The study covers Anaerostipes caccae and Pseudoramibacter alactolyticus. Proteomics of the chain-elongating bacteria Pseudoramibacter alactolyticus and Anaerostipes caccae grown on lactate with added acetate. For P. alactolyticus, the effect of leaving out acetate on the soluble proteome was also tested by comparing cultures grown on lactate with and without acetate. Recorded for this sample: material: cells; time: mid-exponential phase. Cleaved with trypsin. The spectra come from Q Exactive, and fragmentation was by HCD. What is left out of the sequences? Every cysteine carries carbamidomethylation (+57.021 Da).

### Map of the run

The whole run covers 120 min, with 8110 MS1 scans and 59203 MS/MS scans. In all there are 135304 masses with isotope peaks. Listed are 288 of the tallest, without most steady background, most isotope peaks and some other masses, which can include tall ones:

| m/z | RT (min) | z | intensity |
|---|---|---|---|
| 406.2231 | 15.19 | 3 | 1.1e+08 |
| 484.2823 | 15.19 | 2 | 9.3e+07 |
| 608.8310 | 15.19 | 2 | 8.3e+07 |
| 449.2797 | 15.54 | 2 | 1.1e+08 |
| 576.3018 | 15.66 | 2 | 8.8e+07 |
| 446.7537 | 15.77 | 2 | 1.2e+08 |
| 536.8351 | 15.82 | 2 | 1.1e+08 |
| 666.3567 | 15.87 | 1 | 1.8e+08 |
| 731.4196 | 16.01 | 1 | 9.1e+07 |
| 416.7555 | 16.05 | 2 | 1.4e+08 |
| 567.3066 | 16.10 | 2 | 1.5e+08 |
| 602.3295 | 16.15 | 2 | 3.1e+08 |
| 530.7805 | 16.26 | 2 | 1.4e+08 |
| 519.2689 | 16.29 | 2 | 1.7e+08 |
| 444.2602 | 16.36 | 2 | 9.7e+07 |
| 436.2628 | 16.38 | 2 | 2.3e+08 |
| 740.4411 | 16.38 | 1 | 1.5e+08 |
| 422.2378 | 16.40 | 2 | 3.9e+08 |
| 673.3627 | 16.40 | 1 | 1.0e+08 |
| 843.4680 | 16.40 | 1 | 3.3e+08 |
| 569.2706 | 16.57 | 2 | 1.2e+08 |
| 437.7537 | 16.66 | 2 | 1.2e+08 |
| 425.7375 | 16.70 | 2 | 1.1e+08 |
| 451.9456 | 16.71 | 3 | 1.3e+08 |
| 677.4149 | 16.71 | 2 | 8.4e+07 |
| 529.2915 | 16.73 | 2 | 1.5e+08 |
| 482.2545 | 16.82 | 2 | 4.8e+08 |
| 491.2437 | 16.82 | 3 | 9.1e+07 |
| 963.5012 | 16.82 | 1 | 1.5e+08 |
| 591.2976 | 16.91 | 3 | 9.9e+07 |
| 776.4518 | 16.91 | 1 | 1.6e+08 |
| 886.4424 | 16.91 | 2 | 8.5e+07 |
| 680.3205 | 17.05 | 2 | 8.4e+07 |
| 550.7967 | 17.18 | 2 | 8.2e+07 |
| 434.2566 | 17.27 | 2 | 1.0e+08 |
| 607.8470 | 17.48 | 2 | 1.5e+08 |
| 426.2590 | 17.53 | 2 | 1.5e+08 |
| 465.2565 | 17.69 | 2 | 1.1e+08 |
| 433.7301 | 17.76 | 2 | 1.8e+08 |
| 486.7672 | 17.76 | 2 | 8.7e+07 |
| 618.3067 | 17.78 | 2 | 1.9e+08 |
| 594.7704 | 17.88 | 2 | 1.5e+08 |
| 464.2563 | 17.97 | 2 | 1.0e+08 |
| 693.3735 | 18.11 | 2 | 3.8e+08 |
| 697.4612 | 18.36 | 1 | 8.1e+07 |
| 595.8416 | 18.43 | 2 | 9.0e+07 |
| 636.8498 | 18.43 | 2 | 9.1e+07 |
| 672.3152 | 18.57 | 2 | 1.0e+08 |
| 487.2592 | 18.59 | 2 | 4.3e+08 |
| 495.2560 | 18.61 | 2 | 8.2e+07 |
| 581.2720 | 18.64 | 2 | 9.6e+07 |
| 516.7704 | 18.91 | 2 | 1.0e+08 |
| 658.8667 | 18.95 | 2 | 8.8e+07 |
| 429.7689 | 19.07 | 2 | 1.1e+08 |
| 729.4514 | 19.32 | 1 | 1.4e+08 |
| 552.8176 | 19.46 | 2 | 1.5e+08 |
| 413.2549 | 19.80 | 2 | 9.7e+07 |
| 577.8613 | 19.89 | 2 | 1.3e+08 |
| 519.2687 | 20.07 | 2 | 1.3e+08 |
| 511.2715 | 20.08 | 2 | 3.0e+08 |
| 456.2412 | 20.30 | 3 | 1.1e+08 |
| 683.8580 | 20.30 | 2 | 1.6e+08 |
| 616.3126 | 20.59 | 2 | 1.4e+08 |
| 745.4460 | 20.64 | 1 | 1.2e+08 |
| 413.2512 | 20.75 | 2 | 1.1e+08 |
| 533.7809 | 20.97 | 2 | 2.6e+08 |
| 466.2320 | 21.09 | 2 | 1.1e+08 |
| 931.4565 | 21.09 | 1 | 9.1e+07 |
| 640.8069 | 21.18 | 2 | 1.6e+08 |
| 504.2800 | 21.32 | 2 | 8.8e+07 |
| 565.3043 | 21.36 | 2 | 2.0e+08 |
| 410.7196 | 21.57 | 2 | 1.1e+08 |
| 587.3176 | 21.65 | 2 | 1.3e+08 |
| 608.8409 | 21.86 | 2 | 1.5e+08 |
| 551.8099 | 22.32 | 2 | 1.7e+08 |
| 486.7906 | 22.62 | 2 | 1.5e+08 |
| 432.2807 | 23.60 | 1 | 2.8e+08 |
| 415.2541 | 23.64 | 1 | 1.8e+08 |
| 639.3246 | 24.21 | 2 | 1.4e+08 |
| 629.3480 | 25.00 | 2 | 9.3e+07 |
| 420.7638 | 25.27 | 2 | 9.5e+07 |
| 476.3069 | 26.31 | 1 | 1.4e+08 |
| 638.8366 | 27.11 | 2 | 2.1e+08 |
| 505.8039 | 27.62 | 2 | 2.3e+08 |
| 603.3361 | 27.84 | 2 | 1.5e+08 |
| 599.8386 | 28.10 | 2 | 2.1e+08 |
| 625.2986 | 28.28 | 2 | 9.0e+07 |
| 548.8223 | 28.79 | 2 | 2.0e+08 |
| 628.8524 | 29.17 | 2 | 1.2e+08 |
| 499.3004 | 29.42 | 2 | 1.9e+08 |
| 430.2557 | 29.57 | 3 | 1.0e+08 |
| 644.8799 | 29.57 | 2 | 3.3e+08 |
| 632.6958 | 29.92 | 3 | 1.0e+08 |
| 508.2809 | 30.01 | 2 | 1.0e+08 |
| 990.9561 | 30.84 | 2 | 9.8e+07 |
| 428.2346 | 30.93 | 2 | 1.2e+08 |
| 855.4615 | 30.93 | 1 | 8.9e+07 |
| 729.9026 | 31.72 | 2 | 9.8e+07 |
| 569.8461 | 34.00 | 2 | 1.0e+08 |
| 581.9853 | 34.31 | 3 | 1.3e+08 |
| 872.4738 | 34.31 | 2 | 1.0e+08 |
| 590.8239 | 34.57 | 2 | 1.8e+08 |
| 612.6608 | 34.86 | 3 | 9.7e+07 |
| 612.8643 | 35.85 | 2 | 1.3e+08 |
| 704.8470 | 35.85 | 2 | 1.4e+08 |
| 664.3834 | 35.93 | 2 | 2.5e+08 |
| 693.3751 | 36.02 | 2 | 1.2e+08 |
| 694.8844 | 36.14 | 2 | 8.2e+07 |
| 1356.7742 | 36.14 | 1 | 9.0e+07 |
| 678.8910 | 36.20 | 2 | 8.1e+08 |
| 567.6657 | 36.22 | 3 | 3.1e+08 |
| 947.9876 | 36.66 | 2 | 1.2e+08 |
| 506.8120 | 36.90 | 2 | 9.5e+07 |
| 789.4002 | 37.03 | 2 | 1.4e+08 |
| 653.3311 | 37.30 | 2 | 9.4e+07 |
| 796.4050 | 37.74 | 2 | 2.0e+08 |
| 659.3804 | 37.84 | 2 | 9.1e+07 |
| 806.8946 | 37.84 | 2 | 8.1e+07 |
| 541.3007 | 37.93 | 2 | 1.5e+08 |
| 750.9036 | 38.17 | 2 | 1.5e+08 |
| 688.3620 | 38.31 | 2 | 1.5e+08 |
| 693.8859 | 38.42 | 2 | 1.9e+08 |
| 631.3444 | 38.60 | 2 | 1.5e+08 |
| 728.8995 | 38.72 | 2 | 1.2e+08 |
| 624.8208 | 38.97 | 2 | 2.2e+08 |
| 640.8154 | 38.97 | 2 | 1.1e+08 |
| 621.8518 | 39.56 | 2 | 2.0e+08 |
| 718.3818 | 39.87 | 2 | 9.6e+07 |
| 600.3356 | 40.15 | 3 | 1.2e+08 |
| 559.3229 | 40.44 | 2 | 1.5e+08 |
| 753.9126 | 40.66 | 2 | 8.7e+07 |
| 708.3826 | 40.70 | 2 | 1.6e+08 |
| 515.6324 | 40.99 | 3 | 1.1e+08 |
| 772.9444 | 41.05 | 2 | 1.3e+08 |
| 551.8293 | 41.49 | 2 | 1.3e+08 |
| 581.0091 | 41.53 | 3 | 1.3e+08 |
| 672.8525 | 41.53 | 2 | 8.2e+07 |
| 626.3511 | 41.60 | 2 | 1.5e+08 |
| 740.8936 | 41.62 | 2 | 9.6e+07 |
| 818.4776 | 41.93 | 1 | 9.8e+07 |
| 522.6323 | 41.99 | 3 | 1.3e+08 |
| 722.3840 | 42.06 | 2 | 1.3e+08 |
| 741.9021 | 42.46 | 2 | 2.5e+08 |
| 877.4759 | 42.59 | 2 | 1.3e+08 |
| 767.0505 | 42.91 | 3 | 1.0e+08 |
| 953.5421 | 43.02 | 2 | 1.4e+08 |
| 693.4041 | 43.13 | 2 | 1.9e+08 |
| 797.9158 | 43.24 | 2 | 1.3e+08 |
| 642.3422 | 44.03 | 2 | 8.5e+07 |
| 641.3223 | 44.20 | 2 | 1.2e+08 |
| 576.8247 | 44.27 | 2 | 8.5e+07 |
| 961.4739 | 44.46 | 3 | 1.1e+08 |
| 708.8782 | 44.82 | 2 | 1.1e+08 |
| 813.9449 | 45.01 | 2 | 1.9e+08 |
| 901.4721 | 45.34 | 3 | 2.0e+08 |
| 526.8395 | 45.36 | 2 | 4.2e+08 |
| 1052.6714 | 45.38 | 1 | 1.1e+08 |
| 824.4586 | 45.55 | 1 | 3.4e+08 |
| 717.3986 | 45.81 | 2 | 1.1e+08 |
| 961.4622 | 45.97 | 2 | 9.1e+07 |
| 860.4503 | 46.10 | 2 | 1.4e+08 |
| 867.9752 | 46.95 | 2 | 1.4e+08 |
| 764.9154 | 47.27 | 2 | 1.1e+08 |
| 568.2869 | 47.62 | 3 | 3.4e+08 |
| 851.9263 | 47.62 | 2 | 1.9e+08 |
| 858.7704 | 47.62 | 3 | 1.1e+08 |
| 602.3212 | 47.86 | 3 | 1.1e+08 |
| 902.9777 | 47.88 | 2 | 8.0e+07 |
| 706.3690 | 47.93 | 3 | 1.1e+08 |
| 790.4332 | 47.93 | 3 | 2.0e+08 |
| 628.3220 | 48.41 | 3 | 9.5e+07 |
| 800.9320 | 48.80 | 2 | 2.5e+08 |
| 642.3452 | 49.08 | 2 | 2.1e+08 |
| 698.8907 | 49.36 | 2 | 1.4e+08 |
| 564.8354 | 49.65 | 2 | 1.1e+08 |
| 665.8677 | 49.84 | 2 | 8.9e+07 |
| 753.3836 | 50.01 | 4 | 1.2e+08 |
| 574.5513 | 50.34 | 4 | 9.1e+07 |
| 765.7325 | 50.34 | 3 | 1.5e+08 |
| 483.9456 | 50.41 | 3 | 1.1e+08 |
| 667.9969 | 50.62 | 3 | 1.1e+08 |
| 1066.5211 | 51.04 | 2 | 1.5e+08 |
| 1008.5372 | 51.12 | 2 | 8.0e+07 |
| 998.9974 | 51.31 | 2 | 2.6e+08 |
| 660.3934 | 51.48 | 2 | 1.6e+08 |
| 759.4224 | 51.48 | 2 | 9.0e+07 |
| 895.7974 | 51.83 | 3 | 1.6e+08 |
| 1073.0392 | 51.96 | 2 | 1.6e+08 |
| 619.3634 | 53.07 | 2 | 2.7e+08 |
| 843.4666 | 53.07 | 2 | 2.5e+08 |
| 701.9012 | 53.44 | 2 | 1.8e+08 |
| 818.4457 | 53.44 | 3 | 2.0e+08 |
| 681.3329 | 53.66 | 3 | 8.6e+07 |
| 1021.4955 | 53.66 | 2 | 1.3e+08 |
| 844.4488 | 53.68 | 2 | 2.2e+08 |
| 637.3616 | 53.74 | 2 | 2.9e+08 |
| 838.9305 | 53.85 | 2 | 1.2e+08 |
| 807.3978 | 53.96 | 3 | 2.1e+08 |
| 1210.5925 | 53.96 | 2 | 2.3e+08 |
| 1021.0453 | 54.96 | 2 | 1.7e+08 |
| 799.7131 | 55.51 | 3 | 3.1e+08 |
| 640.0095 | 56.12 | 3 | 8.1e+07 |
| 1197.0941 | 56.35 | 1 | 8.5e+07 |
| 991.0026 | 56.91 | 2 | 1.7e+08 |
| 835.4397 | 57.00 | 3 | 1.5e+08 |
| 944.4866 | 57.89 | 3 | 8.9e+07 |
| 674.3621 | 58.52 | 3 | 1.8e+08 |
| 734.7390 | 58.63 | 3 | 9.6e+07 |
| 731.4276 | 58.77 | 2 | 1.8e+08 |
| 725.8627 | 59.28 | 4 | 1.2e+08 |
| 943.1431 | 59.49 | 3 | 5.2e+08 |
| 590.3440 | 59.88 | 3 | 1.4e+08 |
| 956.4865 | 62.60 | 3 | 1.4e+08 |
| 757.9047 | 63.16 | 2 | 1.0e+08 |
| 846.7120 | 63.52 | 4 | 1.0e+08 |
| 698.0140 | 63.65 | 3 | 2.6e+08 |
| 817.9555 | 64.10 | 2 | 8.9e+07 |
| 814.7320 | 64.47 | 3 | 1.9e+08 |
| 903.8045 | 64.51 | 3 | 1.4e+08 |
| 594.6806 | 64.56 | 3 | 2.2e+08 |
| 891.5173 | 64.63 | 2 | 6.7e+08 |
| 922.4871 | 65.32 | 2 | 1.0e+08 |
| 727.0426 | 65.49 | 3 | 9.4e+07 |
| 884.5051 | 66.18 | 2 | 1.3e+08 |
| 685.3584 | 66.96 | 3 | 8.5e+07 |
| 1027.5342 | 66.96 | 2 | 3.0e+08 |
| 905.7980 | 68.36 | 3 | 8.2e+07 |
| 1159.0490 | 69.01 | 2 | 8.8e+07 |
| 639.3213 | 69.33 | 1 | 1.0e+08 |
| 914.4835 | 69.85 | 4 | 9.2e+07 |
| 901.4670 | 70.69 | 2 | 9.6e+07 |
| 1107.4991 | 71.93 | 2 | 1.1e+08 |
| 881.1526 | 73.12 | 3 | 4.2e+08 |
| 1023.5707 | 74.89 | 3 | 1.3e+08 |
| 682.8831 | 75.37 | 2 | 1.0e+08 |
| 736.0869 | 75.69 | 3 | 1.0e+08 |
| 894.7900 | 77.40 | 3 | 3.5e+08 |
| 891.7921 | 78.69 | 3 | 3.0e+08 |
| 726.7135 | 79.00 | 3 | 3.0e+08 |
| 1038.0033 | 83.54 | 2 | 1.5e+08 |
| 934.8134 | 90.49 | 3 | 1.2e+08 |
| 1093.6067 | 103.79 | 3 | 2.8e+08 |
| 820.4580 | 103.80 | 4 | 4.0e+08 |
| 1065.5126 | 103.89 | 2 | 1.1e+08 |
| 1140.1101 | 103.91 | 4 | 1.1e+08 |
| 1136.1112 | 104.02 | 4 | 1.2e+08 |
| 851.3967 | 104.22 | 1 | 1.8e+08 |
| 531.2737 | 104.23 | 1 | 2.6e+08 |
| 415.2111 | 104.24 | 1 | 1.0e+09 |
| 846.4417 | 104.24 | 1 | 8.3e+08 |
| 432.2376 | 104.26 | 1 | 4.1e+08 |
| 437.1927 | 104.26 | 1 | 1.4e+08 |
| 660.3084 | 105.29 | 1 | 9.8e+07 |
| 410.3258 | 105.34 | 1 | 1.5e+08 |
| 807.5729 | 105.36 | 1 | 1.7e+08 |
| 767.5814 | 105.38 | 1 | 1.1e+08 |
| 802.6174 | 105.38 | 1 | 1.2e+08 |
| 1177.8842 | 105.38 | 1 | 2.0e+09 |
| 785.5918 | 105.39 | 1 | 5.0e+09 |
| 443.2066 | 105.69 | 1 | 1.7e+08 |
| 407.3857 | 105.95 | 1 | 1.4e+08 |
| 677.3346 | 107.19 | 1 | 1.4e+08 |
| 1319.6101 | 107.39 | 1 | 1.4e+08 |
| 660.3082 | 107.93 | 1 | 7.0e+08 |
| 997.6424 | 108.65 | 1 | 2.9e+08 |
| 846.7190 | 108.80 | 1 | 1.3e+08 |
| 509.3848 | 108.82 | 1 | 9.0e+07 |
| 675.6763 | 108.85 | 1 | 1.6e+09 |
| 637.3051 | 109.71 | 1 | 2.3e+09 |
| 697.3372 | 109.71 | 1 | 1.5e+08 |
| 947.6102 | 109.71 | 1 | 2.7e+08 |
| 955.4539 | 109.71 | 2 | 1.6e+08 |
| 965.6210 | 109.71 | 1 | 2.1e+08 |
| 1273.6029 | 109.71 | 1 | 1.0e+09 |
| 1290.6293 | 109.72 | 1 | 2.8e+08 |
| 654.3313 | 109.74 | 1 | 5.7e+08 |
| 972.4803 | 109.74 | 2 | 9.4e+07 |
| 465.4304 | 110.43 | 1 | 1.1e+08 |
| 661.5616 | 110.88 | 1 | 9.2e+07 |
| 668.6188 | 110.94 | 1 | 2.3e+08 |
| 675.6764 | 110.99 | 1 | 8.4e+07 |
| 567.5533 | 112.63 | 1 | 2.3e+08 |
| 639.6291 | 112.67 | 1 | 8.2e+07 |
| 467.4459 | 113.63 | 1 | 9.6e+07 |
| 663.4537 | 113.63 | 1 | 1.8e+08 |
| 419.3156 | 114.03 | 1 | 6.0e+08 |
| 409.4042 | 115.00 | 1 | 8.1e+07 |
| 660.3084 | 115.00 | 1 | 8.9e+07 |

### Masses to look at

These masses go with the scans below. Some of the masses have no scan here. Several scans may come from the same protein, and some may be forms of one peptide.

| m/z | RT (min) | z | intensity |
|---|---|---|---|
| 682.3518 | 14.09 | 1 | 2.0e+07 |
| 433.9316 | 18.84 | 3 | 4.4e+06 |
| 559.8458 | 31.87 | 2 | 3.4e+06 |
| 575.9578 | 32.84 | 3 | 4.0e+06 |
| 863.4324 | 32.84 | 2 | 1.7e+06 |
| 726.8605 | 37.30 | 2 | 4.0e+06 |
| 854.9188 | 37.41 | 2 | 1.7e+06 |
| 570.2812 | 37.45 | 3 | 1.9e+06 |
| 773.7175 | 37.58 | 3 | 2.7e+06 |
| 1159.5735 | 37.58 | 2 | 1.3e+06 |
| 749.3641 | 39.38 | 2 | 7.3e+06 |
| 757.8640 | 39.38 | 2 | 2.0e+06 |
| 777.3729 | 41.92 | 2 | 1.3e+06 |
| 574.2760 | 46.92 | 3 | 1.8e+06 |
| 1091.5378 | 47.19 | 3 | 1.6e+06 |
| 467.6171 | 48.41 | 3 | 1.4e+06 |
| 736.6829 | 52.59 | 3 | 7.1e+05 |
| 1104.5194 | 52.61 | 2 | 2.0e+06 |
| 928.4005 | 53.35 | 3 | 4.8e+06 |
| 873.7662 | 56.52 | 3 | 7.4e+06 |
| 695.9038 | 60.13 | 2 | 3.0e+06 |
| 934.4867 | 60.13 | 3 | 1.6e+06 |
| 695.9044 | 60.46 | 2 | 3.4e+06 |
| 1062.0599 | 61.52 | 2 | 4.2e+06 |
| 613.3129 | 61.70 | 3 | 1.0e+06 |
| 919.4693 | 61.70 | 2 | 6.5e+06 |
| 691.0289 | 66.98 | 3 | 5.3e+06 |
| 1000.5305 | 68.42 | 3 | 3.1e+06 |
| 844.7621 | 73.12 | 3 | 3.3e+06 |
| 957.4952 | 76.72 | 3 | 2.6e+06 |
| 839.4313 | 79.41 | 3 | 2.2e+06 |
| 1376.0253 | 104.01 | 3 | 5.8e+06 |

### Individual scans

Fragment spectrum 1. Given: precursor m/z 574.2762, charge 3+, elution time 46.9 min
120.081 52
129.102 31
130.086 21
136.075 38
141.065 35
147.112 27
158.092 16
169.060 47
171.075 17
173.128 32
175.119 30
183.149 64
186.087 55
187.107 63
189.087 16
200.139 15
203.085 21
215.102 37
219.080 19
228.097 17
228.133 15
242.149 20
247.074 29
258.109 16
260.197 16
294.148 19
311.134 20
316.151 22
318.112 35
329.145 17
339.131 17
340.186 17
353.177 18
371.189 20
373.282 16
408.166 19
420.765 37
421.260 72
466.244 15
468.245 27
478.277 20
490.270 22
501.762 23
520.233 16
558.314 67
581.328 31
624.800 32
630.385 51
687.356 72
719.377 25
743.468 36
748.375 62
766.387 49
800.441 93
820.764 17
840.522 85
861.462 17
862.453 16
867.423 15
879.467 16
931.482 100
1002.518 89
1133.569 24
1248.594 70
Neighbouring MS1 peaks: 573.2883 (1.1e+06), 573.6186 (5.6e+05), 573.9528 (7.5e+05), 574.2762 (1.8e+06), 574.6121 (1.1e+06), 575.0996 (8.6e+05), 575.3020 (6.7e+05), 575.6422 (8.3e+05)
Best match: ANSTVDMAMLEHFVR
Confidence: 99%
Protein: Glutamine--tRNA ligase (glnS, E6MEZ1)
Peak annotations:
931.48,y7
800.44,y6
1002.52,y8
421.26,y3
687.36,y5
1248.59,y10
558.31,y4
186.09,b2
120.08,Imm-F
169.06,b2-NH3
318.11,int. DMA
624.80,y10 2+
175.12,y1
1133.57,y9
501.76,y8 2+
316.15,int. TVD
158.09,a2
466.24,y7 2+

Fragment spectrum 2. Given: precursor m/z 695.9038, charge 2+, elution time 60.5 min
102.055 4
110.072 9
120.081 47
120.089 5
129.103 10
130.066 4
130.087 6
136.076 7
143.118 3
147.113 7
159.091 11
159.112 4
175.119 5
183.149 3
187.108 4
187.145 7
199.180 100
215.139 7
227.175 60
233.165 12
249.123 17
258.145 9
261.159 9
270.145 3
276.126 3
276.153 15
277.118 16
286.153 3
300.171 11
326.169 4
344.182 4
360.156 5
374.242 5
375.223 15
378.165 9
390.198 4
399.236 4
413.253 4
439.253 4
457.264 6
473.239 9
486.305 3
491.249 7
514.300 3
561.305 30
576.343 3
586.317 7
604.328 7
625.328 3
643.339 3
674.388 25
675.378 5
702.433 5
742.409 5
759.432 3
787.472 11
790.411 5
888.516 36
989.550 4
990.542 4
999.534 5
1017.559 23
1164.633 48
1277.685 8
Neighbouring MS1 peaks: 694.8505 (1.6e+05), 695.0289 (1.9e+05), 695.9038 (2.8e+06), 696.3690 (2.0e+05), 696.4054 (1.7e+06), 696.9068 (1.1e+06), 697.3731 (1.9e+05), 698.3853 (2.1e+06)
Best match: ILFETILWVEK
Confidence: 99%
Protein: Glucose-6-phosphate isomerase (pgi, E6ME30)
Peak annotations:
199.18,a2
227.18,b2
1164.63,y9
120.08,Imm-F
888.52,y7
561.31,y4
674.39,y5
1017.56,y8
249.12,int. FE-CO
277.12,int. FE
276.15,y2
375.22,y3
233.17,int. LF-CO
300.17,int. LW
787.47,y6
159.09,Imm-W
129.10,y1-H2O
258.15,y2-H2O
378.17,int. FET
261.16,int. LF
215.14,int. TI
586.32,b5-H2O
147.11,y1
604.33,b5
187.15,int. TI-CO
491.25,int. LFET
457.26,int. ETIL
130.09,y1-NH3
360.16,int. FET-H2O
374.24,b3
344.18,int. ETI
102.06,Imm-E
413.25,int. ILW
399.24,int. LWV
326.17,int. ETI-H2O
514.30,int. TILW
286.15,int. WV

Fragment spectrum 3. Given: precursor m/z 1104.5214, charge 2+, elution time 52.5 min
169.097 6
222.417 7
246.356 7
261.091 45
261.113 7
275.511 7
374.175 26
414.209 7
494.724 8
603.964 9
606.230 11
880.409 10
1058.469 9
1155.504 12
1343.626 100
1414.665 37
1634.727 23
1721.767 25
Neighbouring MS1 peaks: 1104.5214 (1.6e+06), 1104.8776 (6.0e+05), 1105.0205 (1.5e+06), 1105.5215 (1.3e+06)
Best match: MEILSGYAPSTTQFGEWYK
Confidence: 90%
Protein: Glucose-6-phosphate isomerase (pgi, E6ME30)
Peak annotations:
1343.63,y11
261.09,b2
1414.67,y12
374.18,b3
1721.77,y15
169.10,int. AP

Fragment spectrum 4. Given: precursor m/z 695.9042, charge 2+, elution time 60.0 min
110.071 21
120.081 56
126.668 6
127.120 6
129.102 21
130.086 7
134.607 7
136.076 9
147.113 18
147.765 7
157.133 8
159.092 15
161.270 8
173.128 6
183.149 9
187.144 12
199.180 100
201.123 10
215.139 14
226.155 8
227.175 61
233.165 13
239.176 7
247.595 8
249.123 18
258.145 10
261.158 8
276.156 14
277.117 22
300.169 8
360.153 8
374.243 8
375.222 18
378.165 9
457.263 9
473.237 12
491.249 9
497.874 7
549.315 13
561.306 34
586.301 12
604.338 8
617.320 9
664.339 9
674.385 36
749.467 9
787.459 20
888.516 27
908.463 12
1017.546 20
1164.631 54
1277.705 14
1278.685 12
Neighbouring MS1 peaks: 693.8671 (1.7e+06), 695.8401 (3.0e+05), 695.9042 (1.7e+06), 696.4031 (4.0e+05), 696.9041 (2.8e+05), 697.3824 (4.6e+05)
Same precursor as scan 2. The peaks in common include that scan's y2, y3, y4, y5, y6, y7, y8 and y9.
Best match: ILFETILWVEK
Confidence: 99%
Protein: Glucose-6-phosphate isomerase (pgi, E6ME30)
Peak annotations:
199.18,a2
227.18,b2
120.08,Imm-F
1164.63,y9
674.39,y5
561.31,y4
888.52,y7
277.12,int. FE
129.10,y1-H2O
1017.55,y8
787.46,y6
147.11,y1
249.12,int. FE-CO
375.22,y3
159.09,Imm-W
215.14,int. TI
276.16,y2
1277.71,y10
233.17,int. LF-CO
187.14,int. TI-CO
258.15,y2-H2O
491.25,int. LFET
378.17,int. FET
457.26,int. ETIL
604.34,b5
300.17,int. LW
374.24,b3
360.15,int. FET-H2O
261.16,int. LF
130.09,y1-NH3

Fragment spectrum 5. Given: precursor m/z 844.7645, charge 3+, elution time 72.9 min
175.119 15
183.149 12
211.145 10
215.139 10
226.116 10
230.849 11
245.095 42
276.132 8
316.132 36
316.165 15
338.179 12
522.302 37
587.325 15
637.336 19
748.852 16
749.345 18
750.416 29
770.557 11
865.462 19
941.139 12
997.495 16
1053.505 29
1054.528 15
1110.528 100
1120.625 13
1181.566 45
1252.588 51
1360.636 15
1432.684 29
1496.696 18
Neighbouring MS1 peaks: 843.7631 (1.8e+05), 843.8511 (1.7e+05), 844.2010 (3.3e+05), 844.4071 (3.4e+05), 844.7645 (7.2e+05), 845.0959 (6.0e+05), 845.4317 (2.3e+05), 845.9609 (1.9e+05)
Best match: FSVFTAVGLLPM[Oxidation]AAGGMDIDAIYR selected as M+1
Confidence: 65%
Lower-ranked matches: FSVFTAVGLLP[Oxidation]MAAGGMDIDAIYR selected as M+1 - 20%
Protein: Glucose-6-phosphate isomerase (pgi, E6ME30)
Peak annotations (first sequence):
1110.53,y10
1252.59,y12
1181.57,y11
245.10,int. PM[Oxidation]
522.30,y4
316.13,int. PM[Oxidation]A
750.42,y6
1053.51,y9
1432.68,y14-CH4SO
637.34,y5
1496.70,y14
748.85,y14 2+
175.12,y1
316.17,b3-H2O
183.15,int. LP-CO
338.18,y2
211.15,int. LP

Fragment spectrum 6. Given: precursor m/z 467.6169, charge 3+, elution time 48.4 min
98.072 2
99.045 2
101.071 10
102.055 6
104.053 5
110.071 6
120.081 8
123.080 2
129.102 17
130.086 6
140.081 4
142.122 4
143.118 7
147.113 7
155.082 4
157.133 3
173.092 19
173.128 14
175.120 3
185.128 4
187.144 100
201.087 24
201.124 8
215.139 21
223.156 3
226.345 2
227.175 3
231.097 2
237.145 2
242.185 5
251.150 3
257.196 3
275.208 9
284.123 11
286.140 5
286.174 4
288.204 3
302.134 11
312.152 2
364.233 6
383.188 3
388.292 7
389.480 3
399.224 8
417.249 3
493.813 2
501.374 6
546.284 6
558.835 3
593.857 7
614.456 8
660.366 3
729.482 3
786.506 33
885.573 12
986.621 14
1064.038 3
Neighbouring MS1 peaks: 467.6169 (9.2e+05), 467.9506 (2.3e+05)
Best match: TLAETVGDLLLKK
Confidence: 99%
Protein: Putative competence-damage inducible protein (cinA, E6MFG8)
Peak annotations:
187.14,a2
786.51,y7
201.09,int. AE
215.14,b2
173.09,int. AE-CO
129.10,y1-H2O
986.62,y9
173.13,int. TV-CO
885.57,y8
302.13,int. AET
284.12,int. AET-H2O
275.21,y2
201.12,int. TV
614.46,y5
399.22,int. GDLL
388.29,y3
147.11,y1
593.86,y11 2+
102.06,Imm-E
130.09,y1-NH3
501.37,y4
242.19,int. LK
286.14,int. GDL
185.13,int. LA
286.17,b3
157.13,int. LA-CO
729.48,y6
257.20,y2-H2O
227.18,int. LL
493.81,y9 2+
231.10,int. ET

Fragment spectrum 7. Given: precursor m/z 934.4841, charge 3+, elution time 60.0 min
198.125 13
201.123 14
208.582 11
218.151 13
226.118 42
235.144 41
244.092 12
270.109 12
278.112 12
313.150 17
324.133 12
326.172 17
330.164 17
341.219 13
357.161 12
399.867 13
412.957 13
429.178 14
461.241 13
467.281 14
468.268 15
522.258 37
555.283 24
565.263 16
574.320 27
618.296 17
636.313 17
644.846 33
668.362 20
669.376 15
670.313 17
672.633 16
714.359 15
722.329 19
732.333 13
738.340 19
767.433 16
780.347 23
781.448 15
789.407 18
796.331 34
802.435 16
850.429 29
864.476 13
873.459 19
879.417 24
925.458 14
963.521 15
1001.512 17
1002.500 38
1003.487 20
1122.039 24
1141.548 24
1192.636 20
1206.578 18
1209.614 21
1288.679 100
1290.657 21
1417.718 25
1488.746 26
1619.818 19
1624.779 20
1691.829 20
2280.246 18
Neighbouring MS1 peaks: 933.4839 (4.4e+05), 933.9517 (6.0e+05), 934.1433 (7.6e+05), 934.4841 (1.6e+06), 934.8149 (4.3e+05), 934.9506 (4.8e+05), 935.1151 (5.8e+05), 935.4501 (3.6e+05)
Best match: IDPQSLEIITAMAEPEVIKAEPYDK selected as M+1
Confidence: 90%
Protein: Glutamine--tRNA ligase (glnS, E6MEZ1)
Peak annotations:
1288.68,y11
522.26,y4
644.85,y11 2+
850.43,y7
1488.75,y13
1417.72,y12
668.36,int. PQSLEI
1619.82,y14
722.33,y6
313.15,int. PQS
326.17,b3
330.16,int. SLE
963.52,y8
429.18,int. MAEP
201.12,a2

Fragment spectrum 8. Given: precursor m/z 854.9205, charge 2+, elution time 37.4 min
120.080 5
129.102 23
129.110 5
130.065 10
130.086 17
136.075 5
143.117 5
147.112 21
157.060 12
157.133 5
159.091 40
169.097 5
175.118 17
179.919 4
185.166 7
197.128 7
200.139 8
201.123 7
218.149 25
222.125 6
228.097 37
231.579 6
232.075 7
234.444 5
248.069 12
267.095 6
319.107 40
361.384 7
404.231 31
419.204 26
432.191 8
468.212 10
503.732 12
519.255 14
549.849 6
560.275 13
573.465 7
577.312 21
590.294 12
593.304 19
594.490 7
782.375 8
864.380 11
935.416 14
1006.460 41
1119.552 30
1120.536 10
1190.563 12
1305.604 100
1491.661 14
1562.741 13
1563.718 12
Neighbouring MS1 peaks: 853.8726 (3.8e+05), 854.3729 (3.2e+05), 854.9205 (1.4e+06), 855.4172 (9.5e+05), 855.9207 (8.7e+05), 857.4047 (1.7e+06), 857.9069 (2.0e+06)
Best match: RFDAGTSEAALADWAK
Confidence: 99%
Protein: Flavodoxin (HMP0721_2385, E6MK49)
Peak annotations:
1305.60,b13
1006.46,b10
159.09,Imm-W
404.23,y3
1119.55,b11
419.20,b3
218.15,y2
129.10,y1-H2O
147.11,y1
130.09,y1-NH3
935.42,b9
519.26,y4
1491.66,b14
1562.74,b15
560.28,b11 2+
503.73,b10 2+
1190.56,b12
590.29,y5
864.38,b8
468.21,b9 2+
200.14,y2-H2O
201.12,y2-NH3
120.08,Imm-F

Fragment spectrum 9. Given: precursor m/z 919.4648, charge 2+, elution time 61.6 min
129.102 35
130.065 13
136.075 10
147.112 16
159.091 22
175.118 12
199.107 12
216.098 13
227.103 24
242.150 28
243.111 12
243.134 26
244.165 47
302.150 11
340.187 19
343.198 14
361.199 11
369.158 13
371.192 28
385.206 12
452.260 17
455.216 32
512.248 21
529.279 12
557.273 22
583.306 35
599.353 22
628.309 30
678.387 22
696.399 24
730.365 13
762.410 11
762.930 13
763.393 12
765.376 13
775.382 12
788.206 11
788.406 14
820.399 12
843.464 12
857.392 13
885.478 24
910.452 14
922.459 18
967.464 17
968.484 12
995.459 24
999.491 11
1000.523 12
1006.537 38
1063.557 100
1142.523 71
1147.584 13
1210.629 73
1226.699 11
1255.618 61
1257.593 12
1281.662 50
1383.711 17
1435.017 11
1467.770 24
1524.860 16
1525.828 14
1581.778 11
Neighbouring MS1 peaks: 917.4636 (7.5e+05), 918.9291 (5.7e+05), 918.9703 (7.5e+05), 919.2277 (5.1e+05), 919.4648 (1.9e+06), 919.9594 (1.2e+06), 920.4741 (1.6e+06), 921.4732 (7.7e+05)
Best match: AGLEWAFGPFYNQLPK
Confidence: 99%
Protein: Glucose-6-phosphate isomerase (pgi, E6ME30)
Peak annotations:
1063.56,y9
1210.63,y10
1281.66,y11
244.17,y2
1006.54,y8
129.10,y1-H2O
628.31,b6
371.19,b4
242.15,b3
159.09,Imm-W
557.27,b5
599.35,y5
147.11,y1
910.45,precursor-H2O 2+
343.20,a4
529.28,a5
775.38,b7
302.15,int. FGP
762.41,y6
136.08,Imm-Y

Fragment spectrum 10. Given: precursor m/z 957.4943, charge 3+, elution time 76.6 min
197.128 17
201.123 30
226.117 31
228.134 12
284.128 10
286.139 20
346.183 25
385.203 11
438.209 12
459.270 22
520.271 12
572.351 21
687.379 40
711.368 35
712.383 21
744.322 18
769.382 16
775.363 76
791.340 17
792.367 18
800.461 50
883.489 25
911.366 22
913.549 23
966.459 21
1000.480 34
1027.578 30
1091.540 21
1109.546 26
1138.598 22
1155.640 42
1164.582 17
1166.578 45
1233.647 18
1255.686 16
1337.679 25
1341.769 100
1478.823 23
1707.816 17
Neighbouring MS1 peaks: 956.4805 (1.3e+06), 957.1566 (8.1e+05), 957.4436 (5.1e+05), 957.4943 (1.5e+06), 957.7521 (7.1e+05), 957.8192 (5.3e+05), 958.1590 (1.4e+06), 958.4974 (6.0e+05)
Best match: GVEVYFAGNNISSDYVQNLIDIIGNR
Confidence: 90%
Protein: Glucose-6-phosphate isomerase (pgi, E6ME30)
Peak annotations:
800.46,y7
1155.64,y10
687.38,y6
1027.58,y9
346.18,y3
913.55,y8
459.27,y4
572.35,y5
286.14,b3
1164.58,b11
385.20,b4

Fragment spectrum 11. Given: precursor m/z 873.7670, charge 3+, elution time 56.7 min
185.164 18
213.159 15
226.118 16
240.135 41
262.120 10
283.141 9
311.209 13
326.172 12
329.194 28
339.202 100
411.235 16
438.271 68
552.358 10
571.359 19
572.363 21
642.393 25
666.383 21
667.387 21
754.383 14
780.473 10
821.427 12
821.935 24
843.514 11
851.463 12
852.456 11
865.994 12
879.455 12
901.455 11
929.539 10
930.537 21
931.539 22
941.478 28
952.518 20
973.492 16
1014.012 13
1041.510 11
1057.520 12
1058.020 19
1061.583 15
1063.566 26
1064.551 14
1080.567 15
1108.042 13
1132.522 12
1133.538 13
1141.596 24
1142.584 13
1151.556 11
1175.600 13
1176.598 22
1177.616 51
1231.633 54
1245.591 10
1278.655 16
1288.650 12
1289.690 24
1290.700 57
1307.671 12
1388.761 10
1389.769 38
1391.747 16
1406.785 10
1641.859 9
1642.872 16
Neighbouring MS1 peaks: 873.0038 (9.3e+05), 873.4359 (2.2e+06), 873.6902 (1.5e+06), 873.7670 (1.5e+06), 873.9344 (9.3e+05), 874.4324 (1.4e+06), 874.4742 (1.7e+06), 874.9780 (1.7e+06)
Best match: GLFSTSANFSTDLHSIGQAIQDGPR
Confidence: 90%
Protein: Glucose-6-phosphate isomerase (pgi, E6ME30)
Peak annotations:
329.19,y3
941.48,y9
1141.60,y11
1058.02,y20 2+ isotope
1391.75,y13
1278.66,y12
1108.04,y21 2+
1057.52,y20 2+
1151.56,y22 2+

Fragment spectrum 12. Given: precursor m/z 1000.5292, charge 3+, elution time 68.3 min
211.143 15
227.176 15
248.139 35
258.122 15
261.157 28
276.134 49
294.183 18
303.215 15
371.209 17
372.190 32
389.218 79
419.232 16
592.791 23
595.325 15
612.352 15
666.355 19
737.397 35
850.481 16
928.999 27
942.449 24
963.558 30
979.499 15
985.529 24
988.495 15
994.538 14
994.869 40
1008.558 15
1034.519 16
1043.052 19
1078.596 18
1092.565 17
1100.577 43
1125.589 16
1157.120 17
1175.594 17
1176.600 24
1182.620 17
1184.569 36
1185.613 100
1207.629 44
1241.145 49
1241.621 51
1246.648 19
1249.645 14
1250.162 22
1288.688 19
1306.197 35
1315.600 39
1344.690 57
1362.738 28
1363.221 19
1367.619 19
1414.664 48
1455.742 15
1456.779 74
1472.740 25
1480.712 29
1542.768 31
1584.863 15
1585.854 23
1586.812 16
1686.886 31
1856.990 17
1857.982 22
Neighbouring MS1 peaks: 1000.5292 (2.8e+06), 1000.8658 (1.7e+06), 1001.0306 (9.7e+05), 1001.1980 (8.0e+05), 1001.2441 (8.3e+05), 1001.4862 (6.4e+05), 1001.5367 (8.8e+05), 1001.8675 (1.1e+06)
Best match: NAGLRDWELEMVKPLVETAYHTLANK selected as M+1
Confidence: 85%
Lower-ranked matches: anything else - 15%
Protein: Glucose-6-phosphate isomerase (pgi, E6ME30)
Peak annotations:
1456.78,y13
1414.66,b12
1315.60,b11
1184.57,b10
248.14,b5-NH3 2+
1542.77,b13
261.16,y2
942.45,b8
592.79,b10 2+
1585.85,y14 isotope
666.36,y6-NH3
1246.65,y11
1584.86,y14

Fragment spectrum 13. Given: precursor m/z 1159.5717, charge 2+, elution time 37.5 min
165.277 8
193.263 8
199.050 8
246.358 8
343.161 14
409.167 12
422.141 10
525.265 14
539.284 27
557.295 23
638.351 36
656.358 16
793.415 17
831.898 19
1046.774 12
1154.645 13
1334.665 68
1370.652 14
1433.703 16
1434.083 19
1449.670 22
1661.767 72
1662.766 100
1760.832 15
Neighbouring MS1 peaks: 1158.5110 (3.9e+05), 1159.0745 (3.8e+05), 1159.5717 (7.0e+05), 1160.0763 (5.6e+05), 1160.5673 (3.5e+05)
Best match: AGVDLTVPDDPKNSDGLNFASGK selected as M+1
Confidence: 90%
Protein: Glucose-6-phosphate isomerase (pgi, E6ME30)
Peak annotations:
1662.77,y16 isotope
1661.77,y16
1334.67,y13
638.35,b7-H2O
539.28,b6-H2O
557.30,b6
793.42,y8
656.36,b7
1760.83,y17
343.16,b4

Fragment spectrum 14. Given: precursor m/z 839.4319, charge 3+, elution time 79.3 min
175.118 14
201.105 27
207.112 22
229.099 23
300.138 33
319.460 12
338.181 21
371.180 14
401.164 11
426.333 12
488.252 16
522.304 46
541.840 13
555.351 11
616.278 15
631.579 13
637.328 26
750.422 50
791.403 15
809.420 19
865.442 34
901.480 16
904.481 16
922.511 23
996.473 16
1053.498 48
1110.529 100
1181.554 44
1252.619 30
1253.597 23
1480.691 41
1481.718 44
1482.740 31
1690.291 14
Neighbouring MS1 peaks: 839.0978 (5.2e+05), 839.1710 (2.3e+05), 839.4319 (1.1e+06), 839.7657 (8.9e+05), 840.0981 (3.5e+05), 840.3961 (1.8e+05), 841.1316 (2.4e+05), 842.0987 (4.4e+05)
Best match: FSVFTAVGLLPMAAGGMDIDAIYR selected as M+1
Confidence: 99%
Protein: Glucose-6-phosphate isomerase (pgi, E6ME30)
Peak annotations:
1110.53,y10
750.42,y6
1053.50,y9
522.30,y4
1181.55,y11
1480.69,y14
865.44,y7
300.14,int. PMA
1252.62,y12
201.11,int. PM-CO
637.33,y5
229.10,int. PM
922.51,b9
207.11,a2
338.18,y2
809.42,b8
996.47,y8
904.48,b9-H2O
791.40,b8-H2O
175.12,y1

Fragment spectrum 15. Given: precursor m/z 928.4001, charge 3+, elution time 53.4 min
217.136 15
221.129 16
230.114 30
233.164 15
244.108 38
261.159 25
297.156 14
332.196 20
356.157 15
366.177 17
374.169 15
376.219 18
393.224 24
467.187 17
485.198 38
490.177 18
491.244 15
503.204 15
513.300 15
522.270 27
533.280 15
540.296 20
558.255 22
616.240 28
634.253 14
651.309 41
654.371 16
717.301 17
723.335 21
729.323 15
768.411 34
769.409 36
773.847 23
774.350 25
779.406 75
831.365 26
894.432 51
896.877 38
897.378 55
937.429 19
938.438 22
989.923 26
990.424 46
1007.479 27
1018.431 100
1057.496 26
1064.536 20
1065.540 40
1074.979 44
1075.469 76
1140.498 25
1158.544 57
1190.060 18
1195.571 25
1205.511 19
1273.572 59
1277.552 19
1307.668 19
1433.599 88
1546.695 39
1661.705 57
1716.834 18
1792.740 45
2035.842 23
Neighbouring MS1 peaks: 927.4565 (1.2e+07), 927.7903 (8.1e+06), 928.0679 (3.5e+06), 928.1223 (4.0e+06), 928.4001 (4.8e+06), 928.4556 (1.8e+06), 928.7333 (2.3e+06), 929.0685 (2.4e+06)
Best match: TGAGSEMLGWMDLCDTYDKEEFAR selected as M+1
Confidence: 99%
Protein: Glucose-6-phosphate isomerase (pgi, E6ME30)
Peak annotations:
1018.43,y16 2+
1433.60,y11
779.41,y6
1273.57,y10
1158.54,y9
1661.71,y13
897.38,y14 2+ isotope
894.43,y7
990.42,b10
1792.74,y14
1074.98,y17 2+
651.31,y5
1546.70,y12
244.11,int. GW
896.88,y14 2+
485.20,b6-H2O
230.11,b3
616.24,b7-H2O
522.27,y4
1057.50,y8
831.37,y13 2+
989.92,y15 2+
1140.50,y18 2+
774.35,y12 2+ isotope
393.22,y3
773.85,y12 2+
2035.84,y16
490.18,int. GWMD
717.30,y11 2+
503.20,b6
374.17,b5
356.16,b5-H2O
729.32,b8-H2O
634.25,b7

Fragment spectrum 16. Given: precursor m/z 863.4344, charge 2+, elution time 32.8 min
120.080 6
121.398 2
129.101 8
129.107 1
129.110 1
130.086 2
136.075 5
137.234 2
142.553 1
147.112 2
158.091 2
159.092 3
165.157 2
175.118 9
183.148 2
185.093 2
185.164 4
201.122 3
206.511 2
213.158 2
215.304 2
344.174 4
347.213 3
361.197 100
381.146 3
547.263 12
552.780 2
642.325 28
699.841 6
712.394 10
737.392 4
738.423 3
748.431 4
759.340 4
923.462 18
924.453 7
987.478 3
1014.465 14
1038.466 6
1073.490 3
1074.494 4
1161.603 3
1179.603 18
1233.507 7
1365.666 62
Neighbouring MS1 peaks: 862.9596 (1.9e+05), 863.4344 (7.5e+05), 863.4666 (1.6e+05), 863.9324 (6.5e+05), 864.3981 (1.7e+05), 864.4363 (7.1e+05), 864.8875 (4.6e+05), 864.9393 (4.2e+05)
Best match: VLDDLRPSAPDADWR
Confidence: 99%
Protein: Flavodoxin (HMP0721_2385, E6MK49)
Peak annotations:
361.20,y2
1365.67,b13
642.33,y11 2+
1179.60,b11
1014.47,y9
547.26,y4
712.39,b6
175.12,y1
699.84,y12 2+
185.16,a2
344.17,y2-NH3
759.34,y6
1161.60,b11-H2O
159.09,Imm-W
213.16,b2
185.09,int. PS
158.09,y1-NH3

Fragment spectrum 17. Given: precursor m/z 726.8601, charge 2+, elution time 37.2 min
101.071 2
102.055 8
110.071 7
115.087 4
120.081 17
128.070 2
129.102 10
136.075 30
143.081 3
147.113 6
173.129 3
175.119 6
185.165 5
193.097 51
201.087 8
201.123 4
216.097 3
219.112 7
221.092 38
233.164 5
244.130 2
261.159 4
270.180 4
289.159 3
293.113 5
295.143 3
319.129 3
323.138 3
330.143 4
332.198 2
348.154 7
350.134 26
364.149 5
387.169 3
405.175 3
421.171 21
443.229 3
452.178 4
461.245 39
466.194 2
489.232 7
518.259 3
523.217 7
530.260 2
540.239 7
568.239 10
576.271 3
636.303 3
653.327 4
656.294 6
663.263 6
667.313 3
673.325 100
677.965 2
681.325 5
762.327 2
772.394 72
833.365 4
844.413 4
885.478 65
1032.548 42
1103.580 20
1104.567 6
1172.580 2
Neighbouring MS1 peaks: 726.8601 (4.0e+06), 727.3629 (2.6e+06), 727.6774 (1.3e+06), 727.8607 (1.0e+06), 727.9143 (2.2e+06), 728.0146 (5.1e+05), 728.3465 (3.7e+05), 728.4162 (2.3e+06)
Best match: GYEAFIVPDATGGR
Confidence: 99%
Protein: Glucose-6-phosphate isomerase (pgi, E6ME30)
Peak annotations:
673.33,y7
772.39,y8
885.48,y9
193.10,a2
1032.55,y10
461.25,y5
221.09,b2
136.08,Imm-Y
350.13,b3
421.17,b4
1103.58,y11
120.08,Imm-F
568.24,b5
201.09,int. EA
102.06,Imm-E
219.11,int. AF
348.15,int. EAF
175.12,y1
656.29,y7-NH3
364.15,int. YEA
293.11,int. YE
681.33,b6
233.16,int. FI-CO
261.16,int. FI
330.14,int. EAF-H2O
653.33,a6
289.16,y3
576.27,y6
216.10,int. TGG
332.20,int. AFI

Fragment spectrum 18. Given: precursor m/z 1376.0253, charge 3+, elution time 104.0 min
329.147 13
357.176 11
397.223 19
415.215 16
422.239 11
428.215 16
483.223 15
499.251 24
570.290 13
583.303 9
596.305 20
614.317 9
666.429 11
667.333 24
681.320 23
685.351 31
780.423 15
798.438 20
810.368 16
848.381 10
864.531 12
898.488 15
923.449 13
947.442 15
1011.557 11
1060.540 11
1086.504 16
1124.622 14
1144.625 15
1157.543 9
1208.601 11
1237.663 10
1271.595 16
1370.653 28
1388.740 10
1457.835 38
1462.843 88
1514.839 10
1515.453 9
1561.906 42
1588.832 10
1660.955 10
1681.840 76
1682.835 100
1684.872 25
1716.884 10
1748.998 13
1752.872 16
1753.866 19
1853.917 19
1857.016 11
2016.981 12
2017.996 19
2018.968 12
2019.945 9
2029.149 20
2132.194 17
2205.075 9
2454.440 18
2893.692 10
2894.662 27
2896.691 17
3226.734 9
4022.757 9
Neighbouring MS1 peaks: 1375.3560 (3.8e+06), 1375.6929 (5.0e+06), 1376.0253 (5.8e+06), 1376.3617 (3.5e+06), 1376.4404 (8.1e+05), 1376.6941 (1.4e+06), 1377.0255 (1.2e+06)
Best match: AAADVAAYDVIFLGFPIWWYTAPTIVNAYLESGDFAGK selected as M+3
Confidence: 99%
Protein: Flavodoxin (HMP0721_2385, E6MK49)
Peak annotations:
1682.84,y16 isotope
1681.84,y16
1370.65,y13
499.25,b6
681.32,y7
1853.92,y18
1753.87,y17 isotope
2018.00,y37-NH3 2+
397.22,int. PIW
1086.50,y10
810.37,y8
428.22,b5
1271.60,y12
1752.87,y17
947.44,b10
570.29,b7
923.45,y9
329.15,b4
2016.98,y19
422.24,y4
357.18,int. AADV
1060.54,b11
1588.83,y28 2+
848.38,b9
1716.88,b17-H2O
583.30,int. PIWW
1157.54,y11

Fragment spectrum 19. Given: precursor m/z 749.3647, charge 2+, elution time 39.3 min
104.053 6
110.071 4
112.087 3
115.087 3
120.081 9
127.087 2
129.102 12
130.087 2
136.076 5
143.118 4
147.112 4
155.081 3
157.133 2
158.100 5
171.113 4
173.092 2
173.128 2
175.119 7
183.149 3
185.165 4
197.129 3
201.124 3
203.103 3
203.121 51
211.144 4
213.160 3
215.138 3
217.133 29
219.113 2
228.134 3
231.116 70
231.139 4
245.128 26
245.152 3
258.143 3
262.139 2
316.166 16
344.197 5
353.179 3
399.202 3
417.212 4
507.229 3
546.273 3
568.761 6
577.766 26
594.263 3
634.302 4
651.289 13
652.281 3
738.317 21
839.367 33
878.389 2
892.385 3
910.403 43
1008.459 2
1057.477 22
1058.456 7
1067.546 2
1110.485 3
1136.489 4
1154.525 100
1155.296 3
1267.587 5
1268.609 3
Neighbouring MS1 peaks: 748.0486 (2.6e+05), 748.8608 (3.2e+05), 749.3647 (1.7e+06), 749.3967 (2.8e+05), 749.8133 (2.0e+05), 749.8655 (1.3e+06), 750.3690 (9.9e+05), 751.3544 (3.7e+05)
Best match: MVIPFATSGSSGMGR
Confidence: 99%
Protein: Flavodoxin (HMP0721_2385, E6MK49)
Peak annotations:
1154.53,y12
231.12,b2
203.12,a2
910.40,y10
839.37,y9
217.13,int. PF-CO
245.13,int. PF
577.77,y12 2+
1057.48,y11
738.32,y8
316.17,int. PFA
651.29,y7
120.08,Imm-F
175.12,y1
104.05,Imm-M
568.76,y12-H2O 2+
1267.59,y13
344.20,b3
417.21,int. PFAT
185.17,int. VI-CO
211.14,int. IP
634.30,y13 2+
594.26,y6
213.16,int. VI
507.23,y5
155.08,int. AT-H2O
183.15,int. IP-CO
112.09,Imm-R-NH3
892.39,y10-H2O
219.11,int. FA
173.09,int. AT

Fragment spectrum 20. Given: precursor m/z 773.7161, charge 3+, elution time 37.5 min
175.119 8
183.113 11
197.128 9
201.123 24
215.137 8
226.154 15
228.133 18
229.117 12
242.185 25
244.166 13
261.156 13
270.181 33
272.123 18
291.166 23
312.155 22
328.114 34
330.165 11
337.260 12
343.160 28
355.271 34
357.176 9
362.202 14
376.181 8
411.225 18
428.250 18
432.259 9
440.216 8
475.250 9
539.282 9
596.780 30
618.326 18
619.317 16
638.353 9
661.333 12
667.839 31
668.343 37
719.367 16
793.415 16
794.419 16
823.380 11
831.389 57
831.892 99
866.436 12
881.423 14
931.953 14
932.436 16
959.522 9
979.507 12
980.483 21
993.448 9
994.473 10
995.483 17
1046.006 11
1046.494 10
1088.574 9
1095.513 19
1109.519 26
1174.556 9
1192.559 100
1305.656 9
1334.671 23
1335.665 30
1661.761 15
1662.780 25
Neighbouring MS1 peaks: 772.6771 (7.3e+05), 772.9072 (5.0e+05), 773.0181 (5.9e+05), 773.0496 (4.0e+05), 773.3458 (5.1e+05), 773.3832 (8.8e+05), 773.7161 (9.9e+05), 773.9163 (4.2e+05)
Best match: AGVDLTVPDDPKNSDGLNFASGK selected as M+2
Confidence: 99%
Protein: Glucose-6-phosphate isomerase (pgi, E6ME30)
Peak annotations:
831.89,y16 2+ isotope
831.39,y16 2+
668.34,y13 2+ isotope
328.11,int. PDD
667.84,y13 2+
1335.67,y13 isotope
343.16,b4
1109.52,y11
1334.67,y13
291.17,y3
312.16,y6 2+
228.13,b3
272.12,int. GVD
995.48,y10
619.32,y12 2+
794.42,y8 isotope
793.42,y8
719.37,y7-NH3
1661.76,y16
362.20,y4
330.17,int. DLT
539.28,b6-H2O
638.35,b7-H2O

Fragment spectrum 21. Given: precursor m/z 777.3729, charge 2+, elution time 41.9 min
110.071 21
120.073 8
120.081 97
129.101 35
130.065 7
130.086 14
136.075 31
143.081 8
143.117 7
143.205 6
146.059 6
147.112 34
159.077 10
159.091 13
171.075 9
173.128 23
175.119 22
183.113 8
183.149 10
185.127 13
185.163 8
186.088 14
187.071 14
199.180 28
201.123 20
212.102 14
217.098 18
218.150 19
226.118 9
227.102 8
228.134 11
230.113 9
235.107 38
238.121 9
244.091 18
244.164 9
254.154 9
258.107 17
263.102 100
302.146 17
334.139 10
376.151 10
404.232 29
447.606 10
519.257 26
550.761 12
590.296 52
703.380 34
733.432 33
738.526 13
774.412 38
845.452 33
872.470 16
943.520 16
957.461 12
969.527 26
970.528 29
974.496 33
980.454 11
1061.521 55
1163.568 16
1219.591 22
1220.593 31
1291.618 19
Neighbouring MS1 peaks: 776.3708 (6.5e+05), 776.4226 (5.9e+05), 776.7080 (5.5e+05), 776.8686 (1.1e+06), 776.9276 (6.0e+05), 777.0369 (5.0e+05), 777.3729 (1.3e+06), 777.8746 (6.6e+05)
Best match: FDAGTSEAALADWAK selected as M+1
Confidence: 99%
Protein: Flavodoxin (HMP0721_2385, E6MK49)
Peak annotations:
263.10,b2
120.08,Imm-F
1061.52,y10
590.30,y5
235.11,a2
774.41,y7
129.10,y1-H2O
703.38,y6
147.11,y1
845.45,y8
974.50,y9
1220.59,y12 isotope
404.23,y3
519.26,y4
1219.59,y12
201.12,y2-NH3
218.15,y2
244.09,int. DAG
130.09,y1-NH3
187.07,int. DA
212.10,int. AGT-H2O
185.13,int. AL
159.09,Imm-W
957.46,y9-NH3
334.14,b3
159.08,int. GT
230.11,int. AGT
143.08,int. AA

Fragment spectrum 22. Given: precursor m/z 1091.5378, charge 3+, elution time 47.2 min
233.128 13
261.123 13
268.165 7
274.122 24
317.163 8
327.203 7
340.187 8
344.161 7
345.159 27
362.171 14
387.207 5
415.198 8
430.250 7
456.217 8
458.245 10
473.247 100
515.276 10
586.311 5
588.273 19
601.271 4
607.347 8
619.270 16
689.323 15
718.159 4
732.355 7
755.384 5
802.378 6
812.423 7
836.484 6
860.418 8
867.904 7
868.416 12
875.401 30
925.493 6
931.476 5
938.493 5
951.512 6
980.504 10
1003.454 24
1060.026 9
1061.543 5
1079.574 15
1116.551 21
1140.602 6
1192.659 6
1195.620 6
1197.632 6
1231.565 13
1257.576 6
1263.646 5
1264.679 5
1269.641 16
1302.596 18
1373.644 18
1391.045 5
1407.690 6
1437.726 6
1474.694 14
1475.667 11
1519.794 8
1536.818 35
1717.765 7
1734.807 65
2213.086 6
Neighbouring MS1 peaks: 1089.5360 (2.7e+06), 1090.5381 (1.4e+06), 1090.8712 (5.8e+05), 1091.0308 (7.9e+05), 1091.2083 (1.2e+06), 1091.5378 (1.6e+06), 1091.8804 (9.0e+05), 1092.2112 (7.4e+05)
Best match: MAAAIGADTKPIEPAVPYTAADLQWTDPNSR selected as M+2
Confidence: 99%
Protein: Flavodoxin (HMP0721_2385, E6MK49)
Peak annotations:
473.25,y4
1734.81,y15
1536.82,b16
875.40,y7
345.16,b4
1003.45,y8
274.12,b3
1116.55,y9
588.27,y5
1373.64,y12
1302.60,y11
619.27,int. PYTAAD
1269.64,b13
689.32,y6
1474.69,y13
362.17,int. PYT
233.13,int. PY-CO
1231.57,y10
261.12,int. PY
458.25,b5
456.22,y4-NH3
317.16,a4
340.19,int. PIE
1519.79,b16-NH3
607.35,int. PIEPAV
344.16,int. PYT-H2O
430.25,a5
327.20,int. TKP
268.17,int. PAV
1717.77,y15-NH3
867.90,y15 2+
1437.73,b15
802.38,b9
1140.60,b12
586.31,b7

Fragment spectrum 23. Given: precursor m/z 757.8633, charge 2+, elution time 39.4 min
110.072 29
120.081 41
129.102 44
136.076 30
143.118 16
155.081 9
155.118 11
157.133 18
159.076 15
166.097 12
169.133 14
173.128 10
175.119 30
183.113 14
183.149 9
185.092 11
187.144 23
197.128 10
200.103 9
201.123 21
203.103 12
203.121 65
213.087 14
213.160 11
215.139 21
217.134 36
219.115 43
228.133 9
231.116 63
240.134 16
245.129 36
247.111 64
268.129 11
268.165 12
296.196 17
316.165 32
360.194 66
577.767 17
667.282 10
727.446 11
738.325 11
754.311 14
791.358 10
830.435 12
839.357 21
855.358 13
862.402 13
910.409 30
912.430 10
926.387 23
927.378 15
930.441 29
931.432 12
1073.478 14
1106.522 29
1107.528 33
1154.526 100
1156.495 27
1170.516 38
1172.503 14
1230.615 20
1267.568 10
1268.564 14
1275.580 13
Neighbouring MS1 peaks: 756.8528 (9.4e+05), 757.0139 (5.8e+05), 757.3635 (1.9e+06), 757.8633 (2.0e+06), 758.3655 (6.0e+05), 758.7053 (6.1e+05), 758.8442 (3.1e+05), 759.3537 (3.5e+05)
Best match: M[Oxidation]VIPFATSGSSGMGR selected as M+1
Confidence: 65%
Lower-ranked matches: MVIPFATSGSSGM[Oxidation]GR selected as M+1 - 15%; anything else - 20%
Protein: Flavodoxin (HMP0721_2385, E6MK49)
Peak annotations (first sequence):
1154.53,y12
360.19,b3
247.11,b2
219.12,a2
120.08,Imm-F
316.17,int. PFA
910.41,y10
175.12,y1
839.36,y9
296.20,b3-CH4SO
577.77,y12 2+
183.11,b2-CH4SO
738.33,y8

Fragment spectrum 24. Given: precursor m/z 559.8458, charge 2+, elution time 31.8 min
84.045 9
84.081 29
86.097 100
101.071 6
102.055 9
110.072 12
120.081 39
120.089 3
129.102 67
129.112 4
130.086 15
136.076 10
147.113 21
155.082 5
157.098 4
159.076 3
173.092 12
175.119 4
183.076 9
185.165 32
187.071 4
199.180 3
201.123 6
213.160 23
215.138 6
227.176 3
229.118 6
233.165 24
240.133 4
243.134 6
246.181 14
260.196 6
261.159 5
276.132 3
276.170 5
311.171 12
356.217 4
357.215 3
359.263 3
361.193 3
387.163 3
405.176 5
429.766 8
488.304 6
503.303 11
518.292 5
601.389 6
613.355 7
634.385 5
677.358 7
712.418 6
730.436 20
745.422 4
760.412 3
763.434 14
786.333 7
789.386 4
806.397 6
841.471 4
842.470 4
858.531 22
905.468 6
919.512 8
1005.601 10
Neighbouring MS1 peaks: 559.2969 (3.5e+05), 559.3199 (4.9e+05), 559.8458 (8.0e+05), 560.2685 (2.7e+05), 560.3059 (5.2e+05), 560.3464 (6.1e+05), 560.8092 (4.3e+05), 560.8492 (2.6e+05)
Best match: IFKELLEVK
Confidence: 99%
Protein: Glucose-6-phosphate isomerase (pgi, E6ME30)
Peak annotations:
86.10,Imm-L/I
129.10,y1-H2O
120.08,Imm-F
84.08,Imm-K-NH3
233.17,a2
858.53,y7
147.11,y1
730.44,y6
130.09,y1-NH3
246.18,y2
503.30,y8 2+
1005.60,y8
102.06,Imm-E
84.05,Imm-E-H2O
429.77,y7 2+
201.12,int. EV-CO
601.39,y5
488.30,y4
229.12,int. EV
243.13,int. EL
215.14,int. EL-CO
712.42,y6-H2O
518.29,b4
261.16,b2
276.17,int. FK
356.22,int. ELL
357.22,y3-H2O
227.18,int. LL
199.18,int. LL-CO

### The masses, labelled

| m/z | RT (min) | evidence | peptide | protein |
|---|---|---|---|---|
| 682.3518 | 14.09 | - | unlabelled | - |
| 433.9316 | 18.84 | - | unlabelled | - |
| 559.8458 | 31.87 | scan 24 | IFKELLEVK | pgi |
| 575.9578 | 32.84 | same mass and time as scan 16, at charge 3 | VLDDLRPSAPDADWR | Flavodoxin (E6MK49) |
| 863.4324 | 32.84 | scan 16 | VLDDLRPSAPDADWR | Flavodoxin (E6MK49) |
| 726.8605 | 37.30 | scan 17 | GYEAFIVPDATGGR | pgi |
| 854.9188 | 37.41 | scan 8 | RFDAGTSEAALADWAK | Flavodoxin (E6MK49) |
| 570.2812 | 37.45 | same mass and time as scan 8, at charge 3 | RFDAGTSEAALADWAK | Flavodoxin (E6MK49) |
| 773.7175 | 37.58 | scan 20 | AGVDLTVPDDPKNSDGLNFASGK selected as M+2 | pgi |
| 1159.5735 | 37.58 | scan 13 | AGVDLTVPDDPKNSDGLNFASGK selected as M+1 | pgi |
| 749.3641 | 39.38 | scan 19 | MVIPFATSGSSGMGR | Flavodoxin (E6MK49) |
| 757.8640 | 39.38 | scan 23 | M[Oxidation]VIPFATSGSSGMGR selected as M+1 (site uncertain) | Flavodoxin (E6MK49) |
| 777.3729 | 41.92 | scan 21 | FDAGTSEAALADWAK selected as M+1 | Flavodoxin (E6MK49) |
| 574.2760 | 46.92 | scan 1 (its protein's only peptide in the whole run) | ANSTVDMAMLEHFVR | glnS (rests on one peptide) |
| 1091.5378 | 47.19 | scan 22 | MAAAIGADTKPIEPAVPYTAADLQWTDPNSR selected as M+2 | Flavodoxin (E6MK49) |
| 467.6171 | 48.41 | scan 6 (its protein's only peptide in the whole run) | TLAETVGDLLLKK | cinA (rests on one peptide) |
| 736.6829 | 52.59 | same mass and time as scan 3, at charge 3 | MEILSGYAPSTTQFGEWYK | pgi |
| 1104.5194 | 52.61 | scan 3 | MEILSGYAPSTTQFGEWYK | pgi |
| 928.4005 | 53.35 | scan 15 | TGAGSEMLGWMDLCDTYDKEEFAR selected as M+1 | pgi |
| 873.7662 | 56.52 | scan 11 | GLFSTSANFSTDLHSIGQAIQDGPR | pgi |
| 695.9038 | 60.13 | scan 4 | ILFETILWVEK | pgi |
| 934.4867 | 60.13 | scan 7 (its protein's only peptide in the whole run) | IDPQSLEIITAMAEPEVIKAEPYDK selected as M+1 | glnS (rests on one peptide) |
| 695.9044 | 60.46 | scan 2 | ILFETILWVEK | pgi |
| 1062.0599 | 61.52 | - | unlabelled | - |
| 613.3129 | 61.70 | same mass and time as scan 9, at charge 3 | AGLEWAFGPFYNQLPK | pgi |
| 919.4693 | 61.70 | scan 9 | AGLEWAFGPFYNQLPK | pgi |
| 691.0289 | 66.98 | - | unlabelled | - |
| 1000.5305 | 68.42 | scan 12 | NAGLRDWELEMVKPLVETAYHTLANK selected as M+1 | pgi |
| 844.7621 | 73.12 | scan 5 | FSVFTAVGLLPM[Oxidation]AAGGMDIDAIYR selected as M+1 (site uncertain) | pgi |
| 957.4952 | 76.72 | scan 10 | GVEVYFAGNNISSDYVQNLIDIIGNR | pgi |
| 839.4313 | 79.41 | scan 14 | FSVFTAVGLLPMAAGGMDIDAIYR selected as M+1 | pgi |
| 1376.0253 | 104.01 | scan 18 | AAADVAAYDVIFLGFPIWWYTAPTIVNAYLESGDFAGK selected as M+3 | Flavodoxin (E6MK49) |

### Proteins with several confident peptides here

- Scans 1 and 7: 2 peptides of Glutamine--tRNA ligase (glnS, E6MEZ1). These scans cover residues 323-337 and 497-521 of its 559 residues.
- Scans 2, 3, 4, 5, 9, 10, 11, 12, 13, 14, 15, 17, 20 and 24: 11 peptides of Glucose-6-phosphate isomerase (pgi, E6ME30). These scans cover residues 9-58, 87-102, 105-130, 152-160, 189-226, 262-280 and 293-351 of its 447 residues.
- Scans 8, 16, 18, 19, 21, 22 and 23: 6 peptides of Flavodoxin (HMP0721_2385, E6MK49). These scans cover residues 22-52, 69-136 and 140-155 of its 159 residues.